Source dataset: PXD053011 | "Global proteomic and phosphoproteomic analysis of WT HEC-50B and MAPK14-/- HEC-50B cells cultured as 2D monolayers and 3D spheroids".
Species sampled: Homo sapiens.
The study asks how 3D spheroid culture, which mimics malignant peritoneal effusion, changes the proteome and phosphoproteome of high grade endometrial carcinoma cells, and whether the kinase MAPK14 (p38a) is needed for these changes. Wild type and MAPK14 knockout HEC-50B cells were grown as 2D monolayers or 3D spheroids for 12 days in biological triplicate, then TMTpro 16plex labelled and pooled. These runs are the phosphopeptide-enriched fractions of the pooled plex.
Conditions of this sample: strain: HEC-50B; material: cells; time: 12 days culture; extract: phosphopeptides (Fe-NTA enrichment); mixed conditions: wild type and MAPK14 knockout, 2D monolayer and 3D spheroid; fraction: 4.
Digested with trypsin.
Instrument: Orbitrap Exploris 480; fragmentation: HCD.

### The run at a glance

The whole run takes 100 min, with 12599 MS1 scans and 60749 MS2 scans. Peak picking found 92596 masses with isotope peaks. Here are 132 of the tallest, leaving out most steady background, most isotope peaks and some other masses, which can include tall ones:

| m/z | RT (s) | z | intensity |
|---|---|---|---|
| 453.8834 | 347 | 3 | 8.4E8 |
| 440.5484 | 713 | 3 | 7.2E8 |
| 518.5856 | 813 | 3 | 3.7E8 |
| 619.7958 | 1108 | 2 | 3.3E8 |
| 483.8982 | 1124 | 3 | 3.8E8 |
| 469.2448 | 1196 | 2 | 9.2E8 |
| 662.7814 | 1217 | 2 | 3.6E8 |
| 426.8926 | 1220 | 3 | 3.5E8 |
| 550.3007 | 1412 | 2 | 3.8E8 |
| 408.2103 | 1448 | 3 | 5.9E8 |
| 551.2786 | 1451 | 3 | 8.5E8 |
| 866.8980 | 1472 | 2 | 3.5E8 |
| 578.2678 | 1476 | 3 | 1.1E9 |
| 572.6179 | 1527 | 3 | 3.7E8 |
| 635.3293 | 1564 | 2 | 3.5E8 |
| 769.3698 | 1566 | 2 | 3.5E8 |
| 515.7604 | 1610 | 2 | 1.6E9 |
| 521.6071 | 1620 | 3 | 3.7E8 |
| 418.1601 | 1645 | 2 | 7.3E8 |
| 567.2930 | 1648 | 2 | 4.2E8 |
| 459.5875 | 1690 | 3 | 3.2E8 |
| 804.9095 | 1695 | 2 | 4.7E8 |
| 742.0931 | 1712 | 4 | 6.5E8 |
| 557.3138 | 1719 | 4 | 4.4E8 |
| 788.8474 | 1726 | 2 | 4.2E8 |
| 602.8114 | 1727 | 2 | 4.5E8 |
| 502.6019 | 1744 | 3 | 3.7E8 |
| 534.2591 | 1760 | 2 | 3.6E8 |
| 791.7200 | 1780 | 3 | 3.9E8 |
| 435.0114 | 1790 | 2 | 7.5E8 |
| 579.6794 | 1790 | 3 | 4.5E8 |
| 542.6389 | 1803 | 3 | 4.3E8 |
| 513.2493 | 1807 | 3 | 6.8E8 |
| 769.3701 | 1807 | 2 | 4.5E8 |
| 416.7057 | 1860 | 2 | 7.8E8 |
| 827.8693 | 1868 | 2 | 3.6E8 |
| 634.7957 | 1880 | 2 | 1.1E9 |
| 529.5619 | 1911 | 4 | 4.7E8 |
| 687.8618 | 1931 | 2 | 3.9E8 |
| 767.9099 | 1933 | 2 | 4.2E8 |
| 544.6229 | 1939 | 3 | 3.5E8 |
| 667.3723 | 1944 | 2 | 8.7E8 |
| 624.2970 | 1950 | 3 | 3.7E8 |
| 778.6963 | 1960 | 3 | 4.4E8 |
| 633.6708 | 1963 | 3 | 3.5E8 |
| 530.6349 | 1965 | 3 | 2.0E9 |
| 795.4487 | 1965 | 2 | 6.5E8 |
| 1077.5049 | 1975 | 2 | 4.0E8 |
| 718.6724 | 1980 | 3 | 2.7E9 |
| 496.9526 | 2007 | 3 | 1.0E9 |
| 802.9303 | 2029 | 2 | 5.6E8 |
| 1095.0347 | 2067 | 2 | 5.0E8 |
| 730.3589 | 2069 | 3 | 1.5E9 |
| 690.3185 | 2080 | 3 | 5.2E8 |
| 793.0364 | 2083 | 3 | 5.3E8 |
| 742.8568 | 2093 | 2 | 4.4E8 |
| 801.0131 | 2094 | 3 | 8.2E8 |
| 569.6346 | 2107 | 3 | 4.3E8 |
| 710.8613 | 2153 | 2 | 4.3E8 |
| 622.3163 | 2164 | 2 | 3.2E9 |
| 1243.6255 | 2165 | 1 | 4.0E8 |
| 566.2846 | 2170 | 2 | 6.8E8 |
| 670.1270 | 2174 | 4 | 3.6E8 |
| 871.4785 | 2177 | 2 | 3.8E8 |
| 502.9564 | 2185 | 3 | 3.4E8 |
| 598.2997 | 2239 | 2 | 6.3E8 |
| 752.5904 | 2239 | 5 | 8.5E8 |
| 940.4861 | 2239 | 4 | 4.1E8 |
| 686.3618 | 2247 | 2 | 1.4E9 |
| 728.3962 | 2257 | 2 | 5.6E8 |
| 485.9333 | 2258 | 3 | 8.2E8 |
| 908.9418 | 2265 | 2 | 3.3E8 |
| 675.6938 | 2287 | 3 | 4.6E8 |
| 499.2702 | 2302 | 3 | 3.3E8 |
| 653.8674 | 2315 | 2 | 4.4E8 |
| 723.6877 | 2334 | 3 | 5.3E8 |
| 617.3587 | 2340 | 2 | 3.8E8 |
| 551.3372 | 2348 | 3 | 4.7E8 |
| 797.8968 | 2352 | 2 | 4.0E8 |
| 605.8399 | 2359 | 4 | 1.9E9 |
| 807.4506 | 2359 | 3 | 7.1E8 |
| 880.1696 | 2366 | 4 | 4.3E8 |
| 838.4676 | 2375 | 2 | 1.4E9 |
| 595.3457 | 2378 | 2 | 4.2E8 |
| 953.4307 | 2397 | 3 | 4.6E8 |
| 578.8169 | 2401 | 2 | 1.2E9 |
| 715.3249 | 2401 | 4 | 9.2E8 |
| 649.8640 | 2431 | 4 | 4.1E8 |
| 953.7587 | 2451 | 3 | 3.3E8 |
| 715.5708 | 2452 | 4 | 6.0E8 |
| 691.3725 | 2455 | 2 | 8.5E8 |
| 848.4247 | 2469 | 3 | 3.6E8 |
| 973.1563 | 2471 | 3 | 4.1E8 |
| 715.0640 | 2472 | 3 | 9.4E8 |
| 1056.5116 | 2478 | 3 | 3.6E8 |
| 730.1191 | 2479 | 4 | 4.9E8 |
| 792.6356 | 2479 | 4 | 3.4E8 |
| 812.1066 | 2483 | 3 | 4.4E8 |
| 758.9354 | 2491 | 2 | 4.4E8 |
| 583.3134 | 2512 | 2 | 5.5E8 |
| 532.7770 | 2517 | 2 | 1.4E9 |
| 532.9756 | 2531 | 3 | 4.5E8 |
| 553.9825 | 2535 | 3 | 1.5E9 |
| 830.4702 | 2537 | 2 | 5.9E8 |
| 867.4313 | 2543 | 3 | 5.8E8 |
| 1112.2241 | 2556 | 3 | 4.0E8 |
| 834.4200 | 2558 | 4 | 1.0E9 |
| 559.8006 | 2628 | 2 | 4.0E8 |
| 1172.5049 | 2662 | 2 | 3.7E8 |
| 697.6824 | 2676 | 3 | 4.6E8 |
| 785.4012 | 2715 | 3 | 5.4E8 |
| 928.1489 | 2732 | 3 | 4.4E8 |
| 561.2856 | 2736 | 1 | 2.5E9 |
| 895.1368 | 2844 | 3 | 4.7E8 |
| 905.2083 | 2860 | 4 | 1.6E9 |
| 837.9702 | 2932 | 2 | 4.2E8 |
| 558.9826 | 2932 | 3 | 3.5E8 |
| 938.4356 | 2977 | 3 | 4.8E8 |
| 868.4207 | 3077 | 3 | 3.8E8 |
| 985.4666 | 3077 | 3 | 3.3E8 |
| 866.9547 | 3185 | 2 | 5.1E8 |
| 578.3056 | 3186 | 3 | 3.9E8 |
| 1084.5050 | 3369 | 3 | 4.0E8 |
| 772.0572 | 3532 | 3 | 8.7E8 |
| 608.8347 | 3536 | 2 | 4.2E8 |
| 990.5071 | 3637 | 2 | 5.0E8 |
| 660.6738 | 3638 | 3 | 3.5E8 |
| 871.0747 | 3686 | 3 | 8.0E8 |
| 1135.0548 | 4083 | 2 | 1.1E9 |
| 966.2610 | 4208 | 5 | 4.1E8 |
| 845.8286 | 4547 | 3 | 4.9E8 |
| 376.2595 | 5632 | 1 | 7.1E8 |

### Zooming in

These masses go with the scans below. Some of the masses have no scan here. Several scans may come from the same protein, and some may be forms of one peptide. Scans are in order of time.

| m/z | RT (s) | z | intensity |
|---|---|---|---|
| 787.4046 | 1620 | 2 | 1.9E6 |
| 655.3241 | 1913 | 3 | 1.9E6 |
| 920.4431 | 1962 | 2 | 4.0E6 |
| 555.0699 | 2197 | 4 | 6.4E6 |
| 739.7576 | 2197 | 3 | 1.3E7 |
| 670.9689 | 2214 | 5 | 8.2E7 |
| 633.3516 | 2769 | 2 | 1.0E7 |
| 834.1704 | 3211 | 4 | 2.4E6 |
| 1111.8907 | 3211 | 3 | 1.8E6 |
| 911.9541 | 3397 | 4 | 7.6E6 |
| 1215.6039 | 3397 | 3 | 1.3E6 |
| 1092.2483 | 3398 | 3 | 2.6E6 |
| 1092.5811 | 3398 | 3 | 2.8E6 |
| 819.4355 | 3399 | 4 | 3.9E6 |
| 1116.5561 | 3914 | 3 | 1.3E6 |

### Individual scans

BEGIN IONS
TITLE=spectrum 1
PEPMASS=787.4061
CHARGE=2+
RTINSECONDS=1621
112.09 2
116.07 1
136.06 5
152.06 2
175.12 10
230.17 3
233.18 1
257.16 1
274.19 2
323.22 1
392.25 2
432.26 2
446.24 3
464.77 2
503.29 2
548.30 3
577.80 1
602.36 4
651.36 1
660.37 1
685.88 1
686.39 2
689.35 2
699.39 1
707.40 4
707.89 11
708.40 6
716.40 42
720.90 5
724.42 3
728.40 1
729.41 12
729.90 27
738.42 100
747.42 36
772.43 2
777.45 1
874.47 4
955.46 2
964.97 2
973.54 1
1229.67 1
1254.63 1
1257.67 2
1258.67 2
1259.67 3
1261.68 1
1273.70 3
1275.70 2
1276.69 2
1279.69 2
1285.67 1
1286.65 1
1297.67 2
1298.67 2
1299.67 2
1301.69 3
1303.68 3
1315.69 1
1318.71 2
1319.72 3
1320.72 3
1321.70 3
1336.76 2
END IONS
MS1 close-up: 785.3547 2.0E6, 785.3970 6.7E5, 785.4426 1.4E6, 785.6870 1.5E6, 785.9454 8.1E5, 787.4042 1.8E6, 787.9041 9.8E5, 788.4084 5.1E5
Assignment: [+304.2071]-NERTS[+79.9663]VAGTVR
How sure: 75%
Other possibilities: [+304.2071]-NERT[+79.9663]SVAGTVR, 20%
These differ only in where the modification sits.
Source protein: NAD-dependent protein deacetylase sirtuin-1 (SIRT1, Q96EB6)
Fragments explained for the leading candidate:
  738.42 p-H3PO4^2
  175.12 y1
  874.47 b5-H3PO4
  602.36 y6
  548.30 b2
  503.29 y5
  686.39 b3-H2O
  112.09 imm. R-NH3
  772.43 y8-H3PO4
  432.26 y4
  464.77 y9-H3PO4^2
  274.19 y2
  973.54 b6-H3PO4
  651.36 b10-H3PO4^2
  257.16 y2-NH3

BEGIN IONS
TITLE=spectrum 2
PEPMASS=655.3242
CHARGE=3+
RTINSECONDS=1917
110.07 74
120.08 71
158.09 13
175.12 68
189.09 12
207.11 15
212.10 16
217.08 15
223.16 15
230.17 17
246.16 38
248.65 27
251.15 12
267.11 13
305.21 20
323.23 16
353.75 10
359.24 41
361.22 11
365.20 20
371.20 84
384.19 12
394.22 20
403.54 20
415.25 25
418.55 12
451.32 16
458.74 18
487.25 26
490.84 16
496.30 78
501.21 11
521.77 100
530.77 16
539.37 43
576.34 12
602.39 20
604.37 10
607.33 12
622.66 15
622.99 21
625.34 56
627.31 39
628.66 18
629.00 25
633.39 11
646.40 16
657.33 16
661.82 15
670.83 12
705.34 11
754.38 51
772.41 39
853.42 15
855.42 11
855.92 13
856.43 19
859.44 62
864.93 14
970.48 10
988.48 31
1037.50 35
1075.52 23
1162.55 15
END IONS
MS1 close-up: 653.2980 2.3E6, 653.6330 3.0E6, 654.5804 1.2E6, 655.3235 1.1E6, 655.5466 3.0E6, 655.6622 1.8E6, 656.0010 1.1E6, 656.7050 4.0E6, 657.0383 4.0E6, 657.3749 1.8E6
Assignment: [+304.2071]-GLERS[+79.9663]PGEPGGAAPER
How sure: 80%
Other possibilities: none
Source protein: NAD-dependent protein deacetylase sirtuin-1 (SIRT1, Q96EB6), if the peptide is right
Peaks accounted for:
  175.12 y1
  754.38 y8
  1037.50 y11
  415.25 b5-H3PO4^2
  622.99 p-H3PO4^3+i
  305.21 intact tag
  657.33 y7
  622.66 p-H3PO4^3
  158.09 y1-NH3
  384.19 y3-NH3
  604.37 b3

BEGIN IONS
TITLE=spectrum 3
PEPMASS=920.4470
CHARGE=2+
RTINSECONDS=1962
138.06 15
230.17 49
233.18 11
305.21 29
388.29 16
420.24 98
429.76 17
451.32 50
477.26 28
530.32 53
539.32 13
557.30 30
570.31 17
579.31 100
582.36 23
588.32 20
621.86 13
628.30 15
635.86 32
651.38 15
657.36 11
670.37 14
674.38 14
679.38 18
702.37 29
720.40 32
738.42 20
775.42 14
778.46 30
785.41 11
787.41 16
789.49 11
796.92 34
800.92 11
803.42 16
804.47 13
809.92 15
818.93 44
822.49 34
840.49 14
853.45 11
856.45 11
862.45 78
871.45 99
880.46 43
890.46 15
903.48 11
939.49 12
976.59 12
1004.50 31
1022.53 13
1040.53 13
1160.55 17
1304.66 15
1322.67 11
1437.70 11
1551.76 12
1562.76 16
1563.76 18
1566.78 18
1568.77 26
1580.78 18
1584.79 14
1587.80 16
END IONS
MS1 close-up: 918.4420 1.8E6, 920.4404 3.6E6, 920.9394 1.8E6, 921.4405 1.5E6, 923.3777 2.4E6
Assignment: [+304.2071]-DGPQTSNSS[+79.9663]MK[+304.2071]
How sure: 95%
Other possibilities: [+304.2071]-DGPQTSNS[+79.9663]SMK[+304.2071], 5%
These differ only in where the modification sits.
Source protein: Isoform 3 of 1-phosphatidylinositol 4,5-bisphosphate phosphodiesterase beta-4 (PLCB4, Q15147-4)
Fragments explained for the leading candidate:
  871.45 p-H3PO4^2
  420.24 b1
  451.32 y1
  1004.50 b7
  702.37 b4
  305.21 intact tag
  477.26 b2
  582.36 y2
  738.42 y4-H3PO4
  1160.55 b9-H3PO4
  803.42 b5
  890.46 b6
  651.38 y3-H3PO4
  674.38 a4
  1040.53 y7-H3PO4
  939.49 y6-H3PO4
  785.41 b5-H2O
  1322.67 y10-H3PO4

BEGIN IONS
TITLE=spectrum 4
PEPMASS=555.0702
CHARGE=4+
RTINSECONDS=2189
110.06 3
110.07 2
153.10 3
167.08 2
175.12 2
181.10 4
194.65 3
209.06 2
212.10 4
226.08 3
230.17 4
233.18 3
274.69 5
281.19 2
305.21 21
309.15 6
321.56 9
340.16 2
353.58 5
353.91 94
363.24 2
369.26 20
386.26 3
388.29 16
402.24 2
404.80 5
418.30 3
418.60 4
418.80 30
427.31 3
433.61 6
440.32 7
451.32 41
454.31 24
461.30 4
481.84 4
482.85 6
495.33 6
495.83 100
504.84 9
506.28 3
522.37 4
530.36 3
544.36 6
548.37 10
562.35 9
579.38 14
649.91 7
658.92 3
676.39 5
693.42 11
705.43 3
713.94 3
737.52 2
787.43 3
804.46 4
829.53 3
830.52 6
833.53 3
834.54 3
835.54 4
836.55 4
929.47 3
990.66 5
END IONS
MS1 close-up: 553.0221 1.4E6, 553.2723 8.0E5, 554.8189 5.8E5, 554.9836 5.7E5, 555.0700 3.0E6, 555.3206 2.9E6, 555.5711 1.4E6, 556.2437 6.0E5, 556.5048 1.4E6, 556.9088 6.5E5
Assignment: [+304.2071]-K[+304.2071]VAT[+79.9663]PPNQNQK[+304.2071]
How sure: 99%
Other possibilities: none
Source protein: Transmembrane protein 214 (TMEM214, Q6NUQ4)
Peaks accounted for:
  495.83 b4-H3PO4^2
  451.32 y1
  418.80 b2^2
  454.31 b3^2
  305.21 intact tag
  369.26 b1^2
  579.38 y2
  693.42 y3
  562.35 y2-NH3
  649.91 b7-H3PO4^2
  544.36 b5-H3PO4^2
  309.15 internal PPN
  990.66 b4-H3PO4
  676.39 y3-NH3
  212.10 internal PN
  804.46 y4-NH3
  713.94 b8-H3PO4^2
  737.52 b1
  340.16 internal PNQ

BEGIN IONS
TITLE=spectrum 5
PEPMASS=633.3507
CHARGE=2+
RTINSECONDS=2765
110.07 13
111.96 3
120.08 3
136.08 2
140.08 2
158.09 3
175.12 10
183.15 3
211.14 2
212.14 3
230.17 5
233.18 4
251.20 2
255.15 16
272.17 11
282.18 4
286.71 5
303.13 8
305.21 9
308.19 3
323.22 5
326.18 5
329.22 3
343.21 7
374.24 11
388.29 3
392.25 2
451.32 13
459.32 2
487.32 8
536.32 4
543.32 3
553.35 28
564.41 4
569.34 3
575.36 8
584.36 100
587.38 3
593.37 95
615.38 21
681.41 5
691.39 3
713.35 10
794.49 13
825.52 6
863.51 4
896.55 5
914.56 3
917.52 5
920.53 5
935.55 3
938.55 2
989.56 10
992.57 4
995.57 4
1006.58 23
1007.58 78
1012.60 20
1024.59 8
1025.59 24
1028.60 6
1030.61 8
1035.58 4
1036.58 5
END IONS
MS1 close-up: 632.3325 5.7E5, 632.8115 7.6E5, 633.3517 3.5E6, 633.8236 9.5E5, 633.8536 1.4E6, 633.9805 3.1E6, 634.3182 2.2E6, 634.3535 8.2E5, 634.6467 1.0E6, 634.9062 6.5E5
Assignment: [+304.2071]-S[+79.9663]LQPLAPR
How sure: 99%
Other possibilities: none
Source protein: Major vault protein (MVP, Q14764)
Peaks accounted for:
  584.36 p-H3PO4^2
  553.35 y5
  615.38 b3-H3PO4
  255.15 y2-NH3
  794.49 y7
  272.17 y2
  713.35 b3
  175.12 y1
  305.21 intact tag
  487.32 b2-H3PO4
  343.21 y3
  825.52 b5-H3PO4
  326.18 y3-NH3
  896.55 b6-H3PO4
  681.41 y6
  282.18 internal PLA
  536.32 y5-NH3
  158.09 y1-NH3

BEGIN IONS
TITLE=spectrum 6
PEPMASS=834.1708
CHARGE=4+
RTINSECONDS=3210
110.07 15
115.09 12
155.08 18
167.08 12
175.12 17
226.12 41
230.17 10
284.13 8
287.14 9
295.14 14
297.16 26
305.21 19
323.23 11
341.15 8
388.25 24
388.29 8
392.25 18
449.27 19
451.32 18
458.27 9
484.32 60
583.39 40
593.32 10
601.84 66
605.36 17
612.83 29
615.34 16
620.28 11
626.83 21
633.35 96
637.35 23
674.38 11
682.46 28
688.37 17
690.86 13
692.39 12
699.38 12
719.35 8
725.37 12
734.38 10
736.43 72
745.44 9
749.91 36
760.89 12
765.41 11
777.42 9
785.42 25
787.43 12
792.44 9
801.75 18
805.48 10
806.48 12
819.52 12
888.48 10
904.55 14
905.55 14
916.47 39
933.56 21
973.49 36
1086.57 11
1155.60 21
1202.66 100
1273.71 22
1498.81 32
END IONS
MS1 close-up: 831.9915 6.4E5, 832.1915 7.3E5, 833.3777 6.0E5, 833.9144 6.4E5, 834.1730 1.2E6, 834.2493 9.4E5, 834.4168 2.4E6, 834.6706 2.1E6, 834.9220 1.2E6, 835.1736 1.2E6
Assignment: [+304.2071]-SGPSPGEGIS[+79.9663]PQSAQAPQAPGDNHVVPVLR
How sure: 98%
Other possibilities: none
Source protein: Major vault protein (MVP, Q14764)
Peaks accounted for:
  1202.66 y11
  633.35 b4
  601.84 y11^2
  484.32 y4
  226.12 internal PQ
  583.39 y5
  916.47 b7
  973.49 b8
  749.91 y14^2
  1498.81 y14
  682.46 y6
  297.16 internal QAP
  785.42 y15^2
  637.35 y12^2
  1273.71 y12
  933.56 y8
  1155.60 b10-H3PO4
  305.21 intact tag
  449.27 b2
  155.08 internal GP
  392.25 b1
  605.36 a4
  175.12 y1
  615.34 b4-H2O
  110.07 imm. H
  787.43 b6
  819.52 y7
  620.28 internal PGDNHV
  1086.57 b9
  593.32 y11-NH3^2
  287.14 internal QSA
  341.15 internal PGEG
  284.13 internal PGE

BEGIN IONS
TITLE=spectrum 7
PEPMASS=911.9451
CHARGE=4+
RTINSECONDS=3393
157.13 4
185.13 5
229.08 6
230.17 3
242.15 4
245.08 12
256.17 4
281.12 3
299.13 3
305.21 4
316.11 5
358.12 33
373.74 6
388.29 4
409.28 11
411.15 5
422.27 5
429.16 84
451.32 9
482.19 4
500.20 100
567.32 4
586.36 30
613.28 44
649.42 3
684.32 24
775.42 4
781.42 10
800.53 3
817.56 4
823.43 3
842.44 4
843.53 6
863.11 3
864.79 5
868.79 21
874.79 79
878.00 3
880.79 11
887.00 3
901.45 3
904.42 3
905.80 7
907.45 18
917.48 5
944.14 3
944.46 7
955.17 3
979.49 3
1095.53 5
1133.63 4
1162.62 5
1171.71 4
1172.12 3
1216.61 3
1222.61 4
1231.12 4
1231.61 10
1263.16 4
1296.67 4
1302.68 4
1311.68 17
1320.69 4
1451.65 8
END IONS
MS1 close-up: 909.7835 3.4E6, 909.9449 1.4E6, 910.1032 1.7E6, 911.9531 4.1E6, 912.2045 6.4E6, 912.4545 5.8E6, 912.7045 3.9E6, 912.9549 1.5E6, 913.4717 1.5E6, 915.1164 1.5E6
Assignment: [+42.0106]-ADEAALALQPGGSPSAAGADREAASS[+79.9663]PAGEPLRK[+304.2071]
How sure: 50%
Other possibilities: [+42.0106]-ADEAALALQPGGSPS[+79.9663]AAGADREAASSPAGEPLRK[+304.2071], 15%; [+42.0106]-ADEAALALQPGGSPSAAGADREAAS[+79.9663]SPAGEPLRK[+304.2071], 15%; [+42.0106]-ADEAALALQPGGS[+79.9663]PSAAGADREAASSPAGEPLRK[+304.2071], 5%
These differ only in where the modification sits.
Source protein: NAD-dependent protein deacetylase sirtuin-1 (SIRT1, Q96EB6)
Fragments explained for the leading candidate:
  500.20 b5
  429.16 b4
  613.28 b6
  358.12 b3
  586.36 y8^2
  684.32 b7
  907.45 y25^3
  1311.68 y25-H3PO4^2
  245.08 internal DE
  409.28 y4^2
  451.32 y1
  229.08 b2
  1162.62 y21-H3PO4^2
  185.13 internal AL
  411.15 b4-H2O
  316.11 internal DEA
  1171.71 y8
  242.15 internal LQ
  157.13 internal AL-CO
  305.21 intact tag
  482.19 b5-H2O
  817.56 y4
  256.17 internal AAL
  1263.16 y24-H3PO4^2
  878.00 y14-H3PO4^2
  800.53 y4-NH3
  299.13 internal PGGS

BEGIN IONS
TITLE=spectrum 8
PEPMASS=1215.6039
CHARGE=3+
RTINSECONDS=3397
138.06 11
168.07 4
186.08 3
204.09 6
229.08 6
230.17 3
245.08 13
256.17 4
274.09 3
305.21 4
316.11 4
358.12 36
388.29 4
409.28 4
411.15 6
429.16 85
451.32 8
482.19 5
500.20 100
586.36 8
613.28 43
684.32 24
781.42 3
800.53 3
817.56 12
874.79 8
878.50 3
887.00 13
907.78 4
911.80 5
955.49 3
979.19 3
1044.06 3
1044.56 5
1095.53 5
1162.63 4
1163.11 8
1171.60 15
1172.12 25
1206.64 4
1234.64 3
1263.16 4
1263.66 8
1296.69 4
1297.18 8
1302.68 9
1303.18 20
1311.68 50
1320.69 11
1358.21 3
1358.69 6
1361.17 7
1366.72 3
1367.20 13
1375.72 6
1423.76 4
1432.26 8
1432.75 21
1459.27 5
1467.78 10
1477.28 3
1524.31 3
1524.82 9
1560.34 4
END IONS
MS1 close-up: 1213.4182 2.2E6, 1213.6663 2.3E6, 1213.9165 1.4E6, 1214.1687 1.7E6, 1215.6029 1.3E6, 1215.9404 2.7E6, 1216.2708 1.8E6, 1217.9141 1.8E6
Assignment: [+42.0106]-ADEAALALQPGGSPS[+79.9663]AAGADREAASSPAGEPLRK[+304.2071]
How sure: 55%
Other possibilities: [+42.0106]-ADEAALALQPGGS[+79.9663]PSAAGADREAASSPAGEPLRK[+304.2071], 30%
These differ only in where the modification sits.
Source protein: NAD-dependent protein deacetylase sirtuin-1 (SIRT1, Q96EB6)
Fragments explained for the leading candidate:
  500.20 b5
  429.16 b4
  1311.68 y25-H3PO4^2
  613.28 b6
  358.12 b3
  684.32 b7
  1432.75 y27-H3PO4^2+i
  887.00 y14^2
  245.08 internal DE
  817.56 y4
  1467.78 y28-H3PO4^2
  1524.82 y29-H3PO4^2+i
  1432.26 y27-H3PO4^2
  451.32 y1
  1263.66 y24-H3PO4^2+i
  586.36 y8^2
  1375.72 y26-H3PO4^2
  229.08 b2
  411.15 b4-H2O
  1044.56 y18^2+i
  482.19 b5-H2O
  1162.63 y21-H3PO4^2
  305.21 intact tag
  1263.16 y24-H3PO4^2
  316.11 internal DEA
  409.28 y4^2
  256.17 internal AAL
  1234.64 y23-H3PO4^2
  1044.06 y18^2
  800.53 y4-NH3
  1524.31 y29-H3PO4^2

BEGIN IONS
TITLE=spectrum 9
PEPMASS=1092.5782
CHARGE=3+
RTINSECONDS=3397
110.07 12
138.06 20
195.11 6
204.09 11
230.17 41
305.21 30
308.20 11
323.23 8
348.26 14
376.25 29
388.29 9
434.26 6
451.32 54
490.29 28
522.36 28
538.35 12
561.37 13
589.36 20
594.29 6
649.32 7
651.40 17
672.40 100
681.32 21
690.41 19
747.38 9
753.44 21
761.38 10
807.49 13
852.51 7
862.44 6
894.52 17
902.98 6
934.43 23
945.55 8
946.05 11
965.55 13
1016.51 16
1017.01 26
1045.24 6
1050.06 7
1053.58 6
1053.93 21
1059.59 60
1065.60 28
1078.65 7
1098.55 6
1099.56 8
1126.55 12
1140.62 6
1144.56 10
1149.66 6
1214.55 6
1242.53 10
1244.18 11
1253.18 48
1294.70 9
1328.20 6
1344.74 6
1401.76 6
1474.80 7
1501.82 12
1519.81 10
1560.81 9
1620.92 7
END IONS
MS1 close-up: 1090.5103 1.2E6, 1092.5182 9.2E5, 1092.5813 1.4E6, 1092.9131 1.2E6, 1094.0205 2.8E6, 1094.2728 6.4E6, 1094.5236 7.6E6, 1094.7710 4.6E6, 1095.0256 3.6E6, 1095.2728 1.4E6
Assignment: [+304.2071]-ANVT[+79.9663]PQSSSELRPTTTAALASGVEAK[+304.2071] at M+1
How sure: 60%
Other possibilities: [+304.2071]-ANVTPQS[+79.9663]SSELRPTTTAALASGVEAK[+304.2071] at M+1, 20%; [+304.2071]-ANVTPQSS[+79.9663]SELRPTTTAALASGVEAK[+304.2071] at M+1, 15%
These differ only in where the modification sits.
Source protein: Isoform 3 of 1-phosphatidylinositol 4,5-bisphosphate phosphodiesterase beta-4 (PLCB4, Q15147-4) (or a close relative)
Fragments explained for the leading candidate:
  672.40 b4-H3PO4
  1059.59 p-H3PO4^3
  451.32 y1
  1253.18 y22^2
  305.21 intact tag
  376.25 b1
  490.29 b2
  522.36 y2
  589.36 b3
  651.40 y3
  894.52 y6
  348.26 a1
  965.55 y7
  807.49 y5
  561.37 a3
  946.05 y16^2+i
  1244.18 y22-H2O^2
  1294.70 y23-H3PO4^2
  945.55 y16^2
  1620.92 y14
  1078.65 y8
  1050.06 b18-H3PO4^2
  1140.62 y20^2
  1328.20 b24-H3PO4^2

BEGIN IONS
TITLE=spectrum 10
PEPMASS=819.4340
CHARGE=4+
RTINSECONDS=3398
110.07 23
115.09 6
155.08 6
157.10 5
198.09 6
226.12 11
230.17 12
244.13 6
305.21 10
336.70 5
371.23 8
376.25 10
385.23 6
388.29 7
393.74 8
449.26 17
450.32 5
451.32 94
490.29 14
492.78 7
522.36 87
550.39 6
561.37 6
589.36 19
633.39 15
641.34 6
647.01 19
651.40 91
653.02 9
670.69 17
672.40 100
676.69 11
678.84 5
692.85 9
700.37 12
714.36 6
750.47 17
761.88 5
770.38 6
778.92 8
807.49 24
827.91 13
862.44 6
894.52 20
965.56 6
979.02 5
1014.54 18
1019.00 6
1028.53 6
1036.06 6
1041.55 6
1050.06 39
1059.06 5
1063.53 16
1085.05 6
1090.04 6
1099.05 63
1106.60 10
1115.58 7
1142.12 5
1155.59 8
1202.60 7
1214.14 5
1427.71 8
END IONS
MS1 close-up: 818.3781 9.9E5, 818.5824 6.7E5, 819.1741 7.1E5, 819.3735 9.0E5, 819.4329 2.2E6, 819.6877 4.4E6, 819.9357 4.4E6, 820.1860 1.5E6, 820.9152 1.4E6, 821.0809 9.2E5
Assignment: [+304.2071]-ANVT[+79.9663]PQSSSELRPTTTAALASGVEAK[+304.2071]
How sure: 99%
Other possibilities: none
Source protein: Isoform 3 of 1-phosphatidylinositol 4,5-bisphosphate phosphodiesterase beta-4 (PLCB4, Q15147-4) (or a close relative)
Peaks accounted for:
  672.40 b4-H3PO4
  451.32 y1
  651.40 y3
  522.36 y2
  1099.05 b18^2
  1050.06 b18-H3PO4^2
  807.49 y5
  894.52 y6
  589.36 b3
  1014.54 b17-H3PO4^2
  750.47 y4
  1063.53 b17^2
  633.39 y3-H2O
  490.29 b2
  827.91 b12^2
  226.12 internal PQ
  305.21 intact tag
  1106.60 b19-H3PO4^2
  376.25 b1
  1155.59 b19^2
  778.92 b12-H3PO4^2
  1019.00 b16-H2O^2
  965.56 y7
  770.38 b4
  1090.04 b18-H2O^2
  244.13 internal TAA
  561.37 a3
  1214.14 b22-H3PO4^2
  1142.12 b20-H3PO4^2
  157.10 internal GV
  979.02 b16-H3PO4^2

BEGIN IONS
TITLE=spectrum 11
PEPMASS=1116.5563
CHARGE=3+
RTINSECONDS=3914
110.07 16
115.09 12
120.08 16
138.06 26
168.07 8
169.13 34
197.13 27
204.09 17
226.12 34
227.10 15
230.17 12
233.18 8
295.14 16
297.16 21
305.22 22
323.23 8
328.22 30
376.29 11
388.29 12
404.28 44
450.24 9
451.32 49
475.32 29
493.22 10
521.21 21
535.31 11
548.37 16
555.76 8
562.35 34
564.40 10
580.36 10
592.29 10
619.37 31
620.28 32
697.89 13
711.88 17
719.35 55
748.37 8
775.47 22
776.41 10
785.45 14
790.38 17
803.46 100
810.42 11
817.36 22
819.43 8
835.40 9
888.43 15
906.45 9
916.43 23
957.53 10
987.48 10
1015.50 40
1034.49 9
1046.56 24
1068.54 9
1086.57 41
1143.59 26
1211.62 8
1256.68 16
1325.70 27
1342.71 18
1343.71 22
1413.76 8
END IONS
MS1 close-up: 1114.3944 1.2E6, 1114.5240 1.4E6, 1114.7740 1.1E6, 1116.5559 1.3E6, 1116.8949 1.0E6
Assignment: [+304.2071]-VASGPSPGEGISPQS[+79.9663]AQAPQAPGDNHVVPVL
How sure: 45%
Other possibilities: [+304.2071]-VASGPSPGEGIS[+79.9663]PQSAQAPQAPGDNHVVPVL, 40%
These differ only in where the modification sits.
Source protein: Major vault protein (MVP, Q14764)
Fragments explained for the leading candidate:
  803.46 b6
  404.28 b1
  1086.57 b9
  562.35 b3
  226.12 internal APG
  620.28 internal PGDNHV
  619.37 b4
  328.22 y3
  475.32 b2
  1325.70 b12-H2O
  1143.59 b10
  1046.56 y10
  775.47 a6
  1343.71 b12
  305.22 intact tag
  297.16 internal QAP
  521.21 internal PGDNH
  1342.71 y13
  1256.68 b11
  110.07 imm. H
  785.45 b6-H2O
  376.29 a1
  957.53 b8
  1413.76 y14

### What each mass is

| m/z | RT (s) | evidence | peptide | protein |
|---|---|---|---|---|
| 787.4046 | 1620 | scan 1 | [+304.2071]-NERTS[+79.9663]VAGTVR (site uncertain) | SIRT1 |
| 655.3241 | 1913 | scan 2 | [+304.2071]-GLERS[+79.9663]PGEPGGAAPER (uncertain) | SIRT1, if the peptide is right |
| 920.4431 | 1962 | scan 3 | [+304.2071]-DGPQTSNSS[+79.9663]MK[+304.2071] (site uncertain) | PLCB4 |
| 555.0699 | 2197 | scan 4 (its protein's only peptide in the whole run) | [+304.2071]-K[+304.2071]VAT[+79.9663]PPNQNQK[+304.2071] | TMEM214 (rests on one peptide) |
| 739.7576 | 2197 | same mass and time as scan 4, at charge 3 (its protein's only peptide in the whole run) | [+304.2071]-K[+304.2071]VAT[+79.9663]PPNQNQK[+304.2071] | TMEM214 (rests on one peptide) |
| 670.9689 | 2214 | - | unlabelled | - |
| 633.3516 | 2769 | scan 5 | [+304.2071]-S[+79.9663]LQPLAPR | MVP |
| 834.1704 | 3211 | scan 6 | [+304.2071]-SGPSPGEGIS[+79.9663]PQSAQAPQAPGDNHVVPVLR | MVP |
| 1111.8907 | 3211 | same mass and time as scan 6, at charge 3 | [+304.2071]-SGPSPGEGIS[+79.9663]PQSAQAPQAPGDNHVVPVLR | MVP |
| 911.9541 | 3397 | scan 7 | [+42.0106]-ADEAALALQPGGSPSAAGADREAASS[+79.9663]PAGEPLRK[+304.2071] (site uncertain) | SIRT1 |
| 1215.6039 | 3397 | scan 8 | [+42.0106]-ADEAALALQPGGSPS[+79.9663]AAGADREAASSPAGEPLRK[+304.2071] (site uncertain) | SIRT1 |
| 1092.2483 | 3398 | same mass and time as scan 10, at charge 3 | [+304.2071]-ANVT[+79.9663]PQSSSELRPTTTAALASGVEAK[+304.2071] | PLCB4 (or a close relative) |
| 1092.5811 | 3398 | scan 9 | [+304.2071]-ANVT[+79.9663]PQSSSELRPTTTAALASGVEAK[+304.2071] at M+1 (site uncertain) | PLCB4 (or a close relative) |
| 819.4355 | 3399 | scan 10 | [+304.2071]-ANVT[+79.9663]PQSSSELRPTTTAALASGVEAK[+304.2071] | PLCB4 (or a close relative) |
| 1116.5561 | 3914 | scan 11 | [+304.2071]-VASGPSPGEGISPQS[+79.9663]AQAPQAPGDNHVVPVL (site uncertain) | MVP |

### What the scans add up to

- Scans 1, 7 and 8: 2 peptides of NAD-dependent protein deacetylase sirtuin-1 (SIRT1, Q96EB6). These scans cover residues 2-35 and 611-621 of its 747 residues. Scan 2 may belong here too.
- Scans 3, 9 and 10: 2 peptides of Isoform 3 of 1-phosphatidylinositol 4,5-bisphosphate phosphodiesterase beta-4 (PLCB4, Q15147-4). These scans cover residues 883-908 and 1179-1189 of its 1194 residues. 1 of the peptides could also come from a close relative.
- Scans 5, 6 and 11: 3 peptides of Major vault protein (MVP, Q14764). These scans cover residues 445-452 and 862-893 of its 893 residues.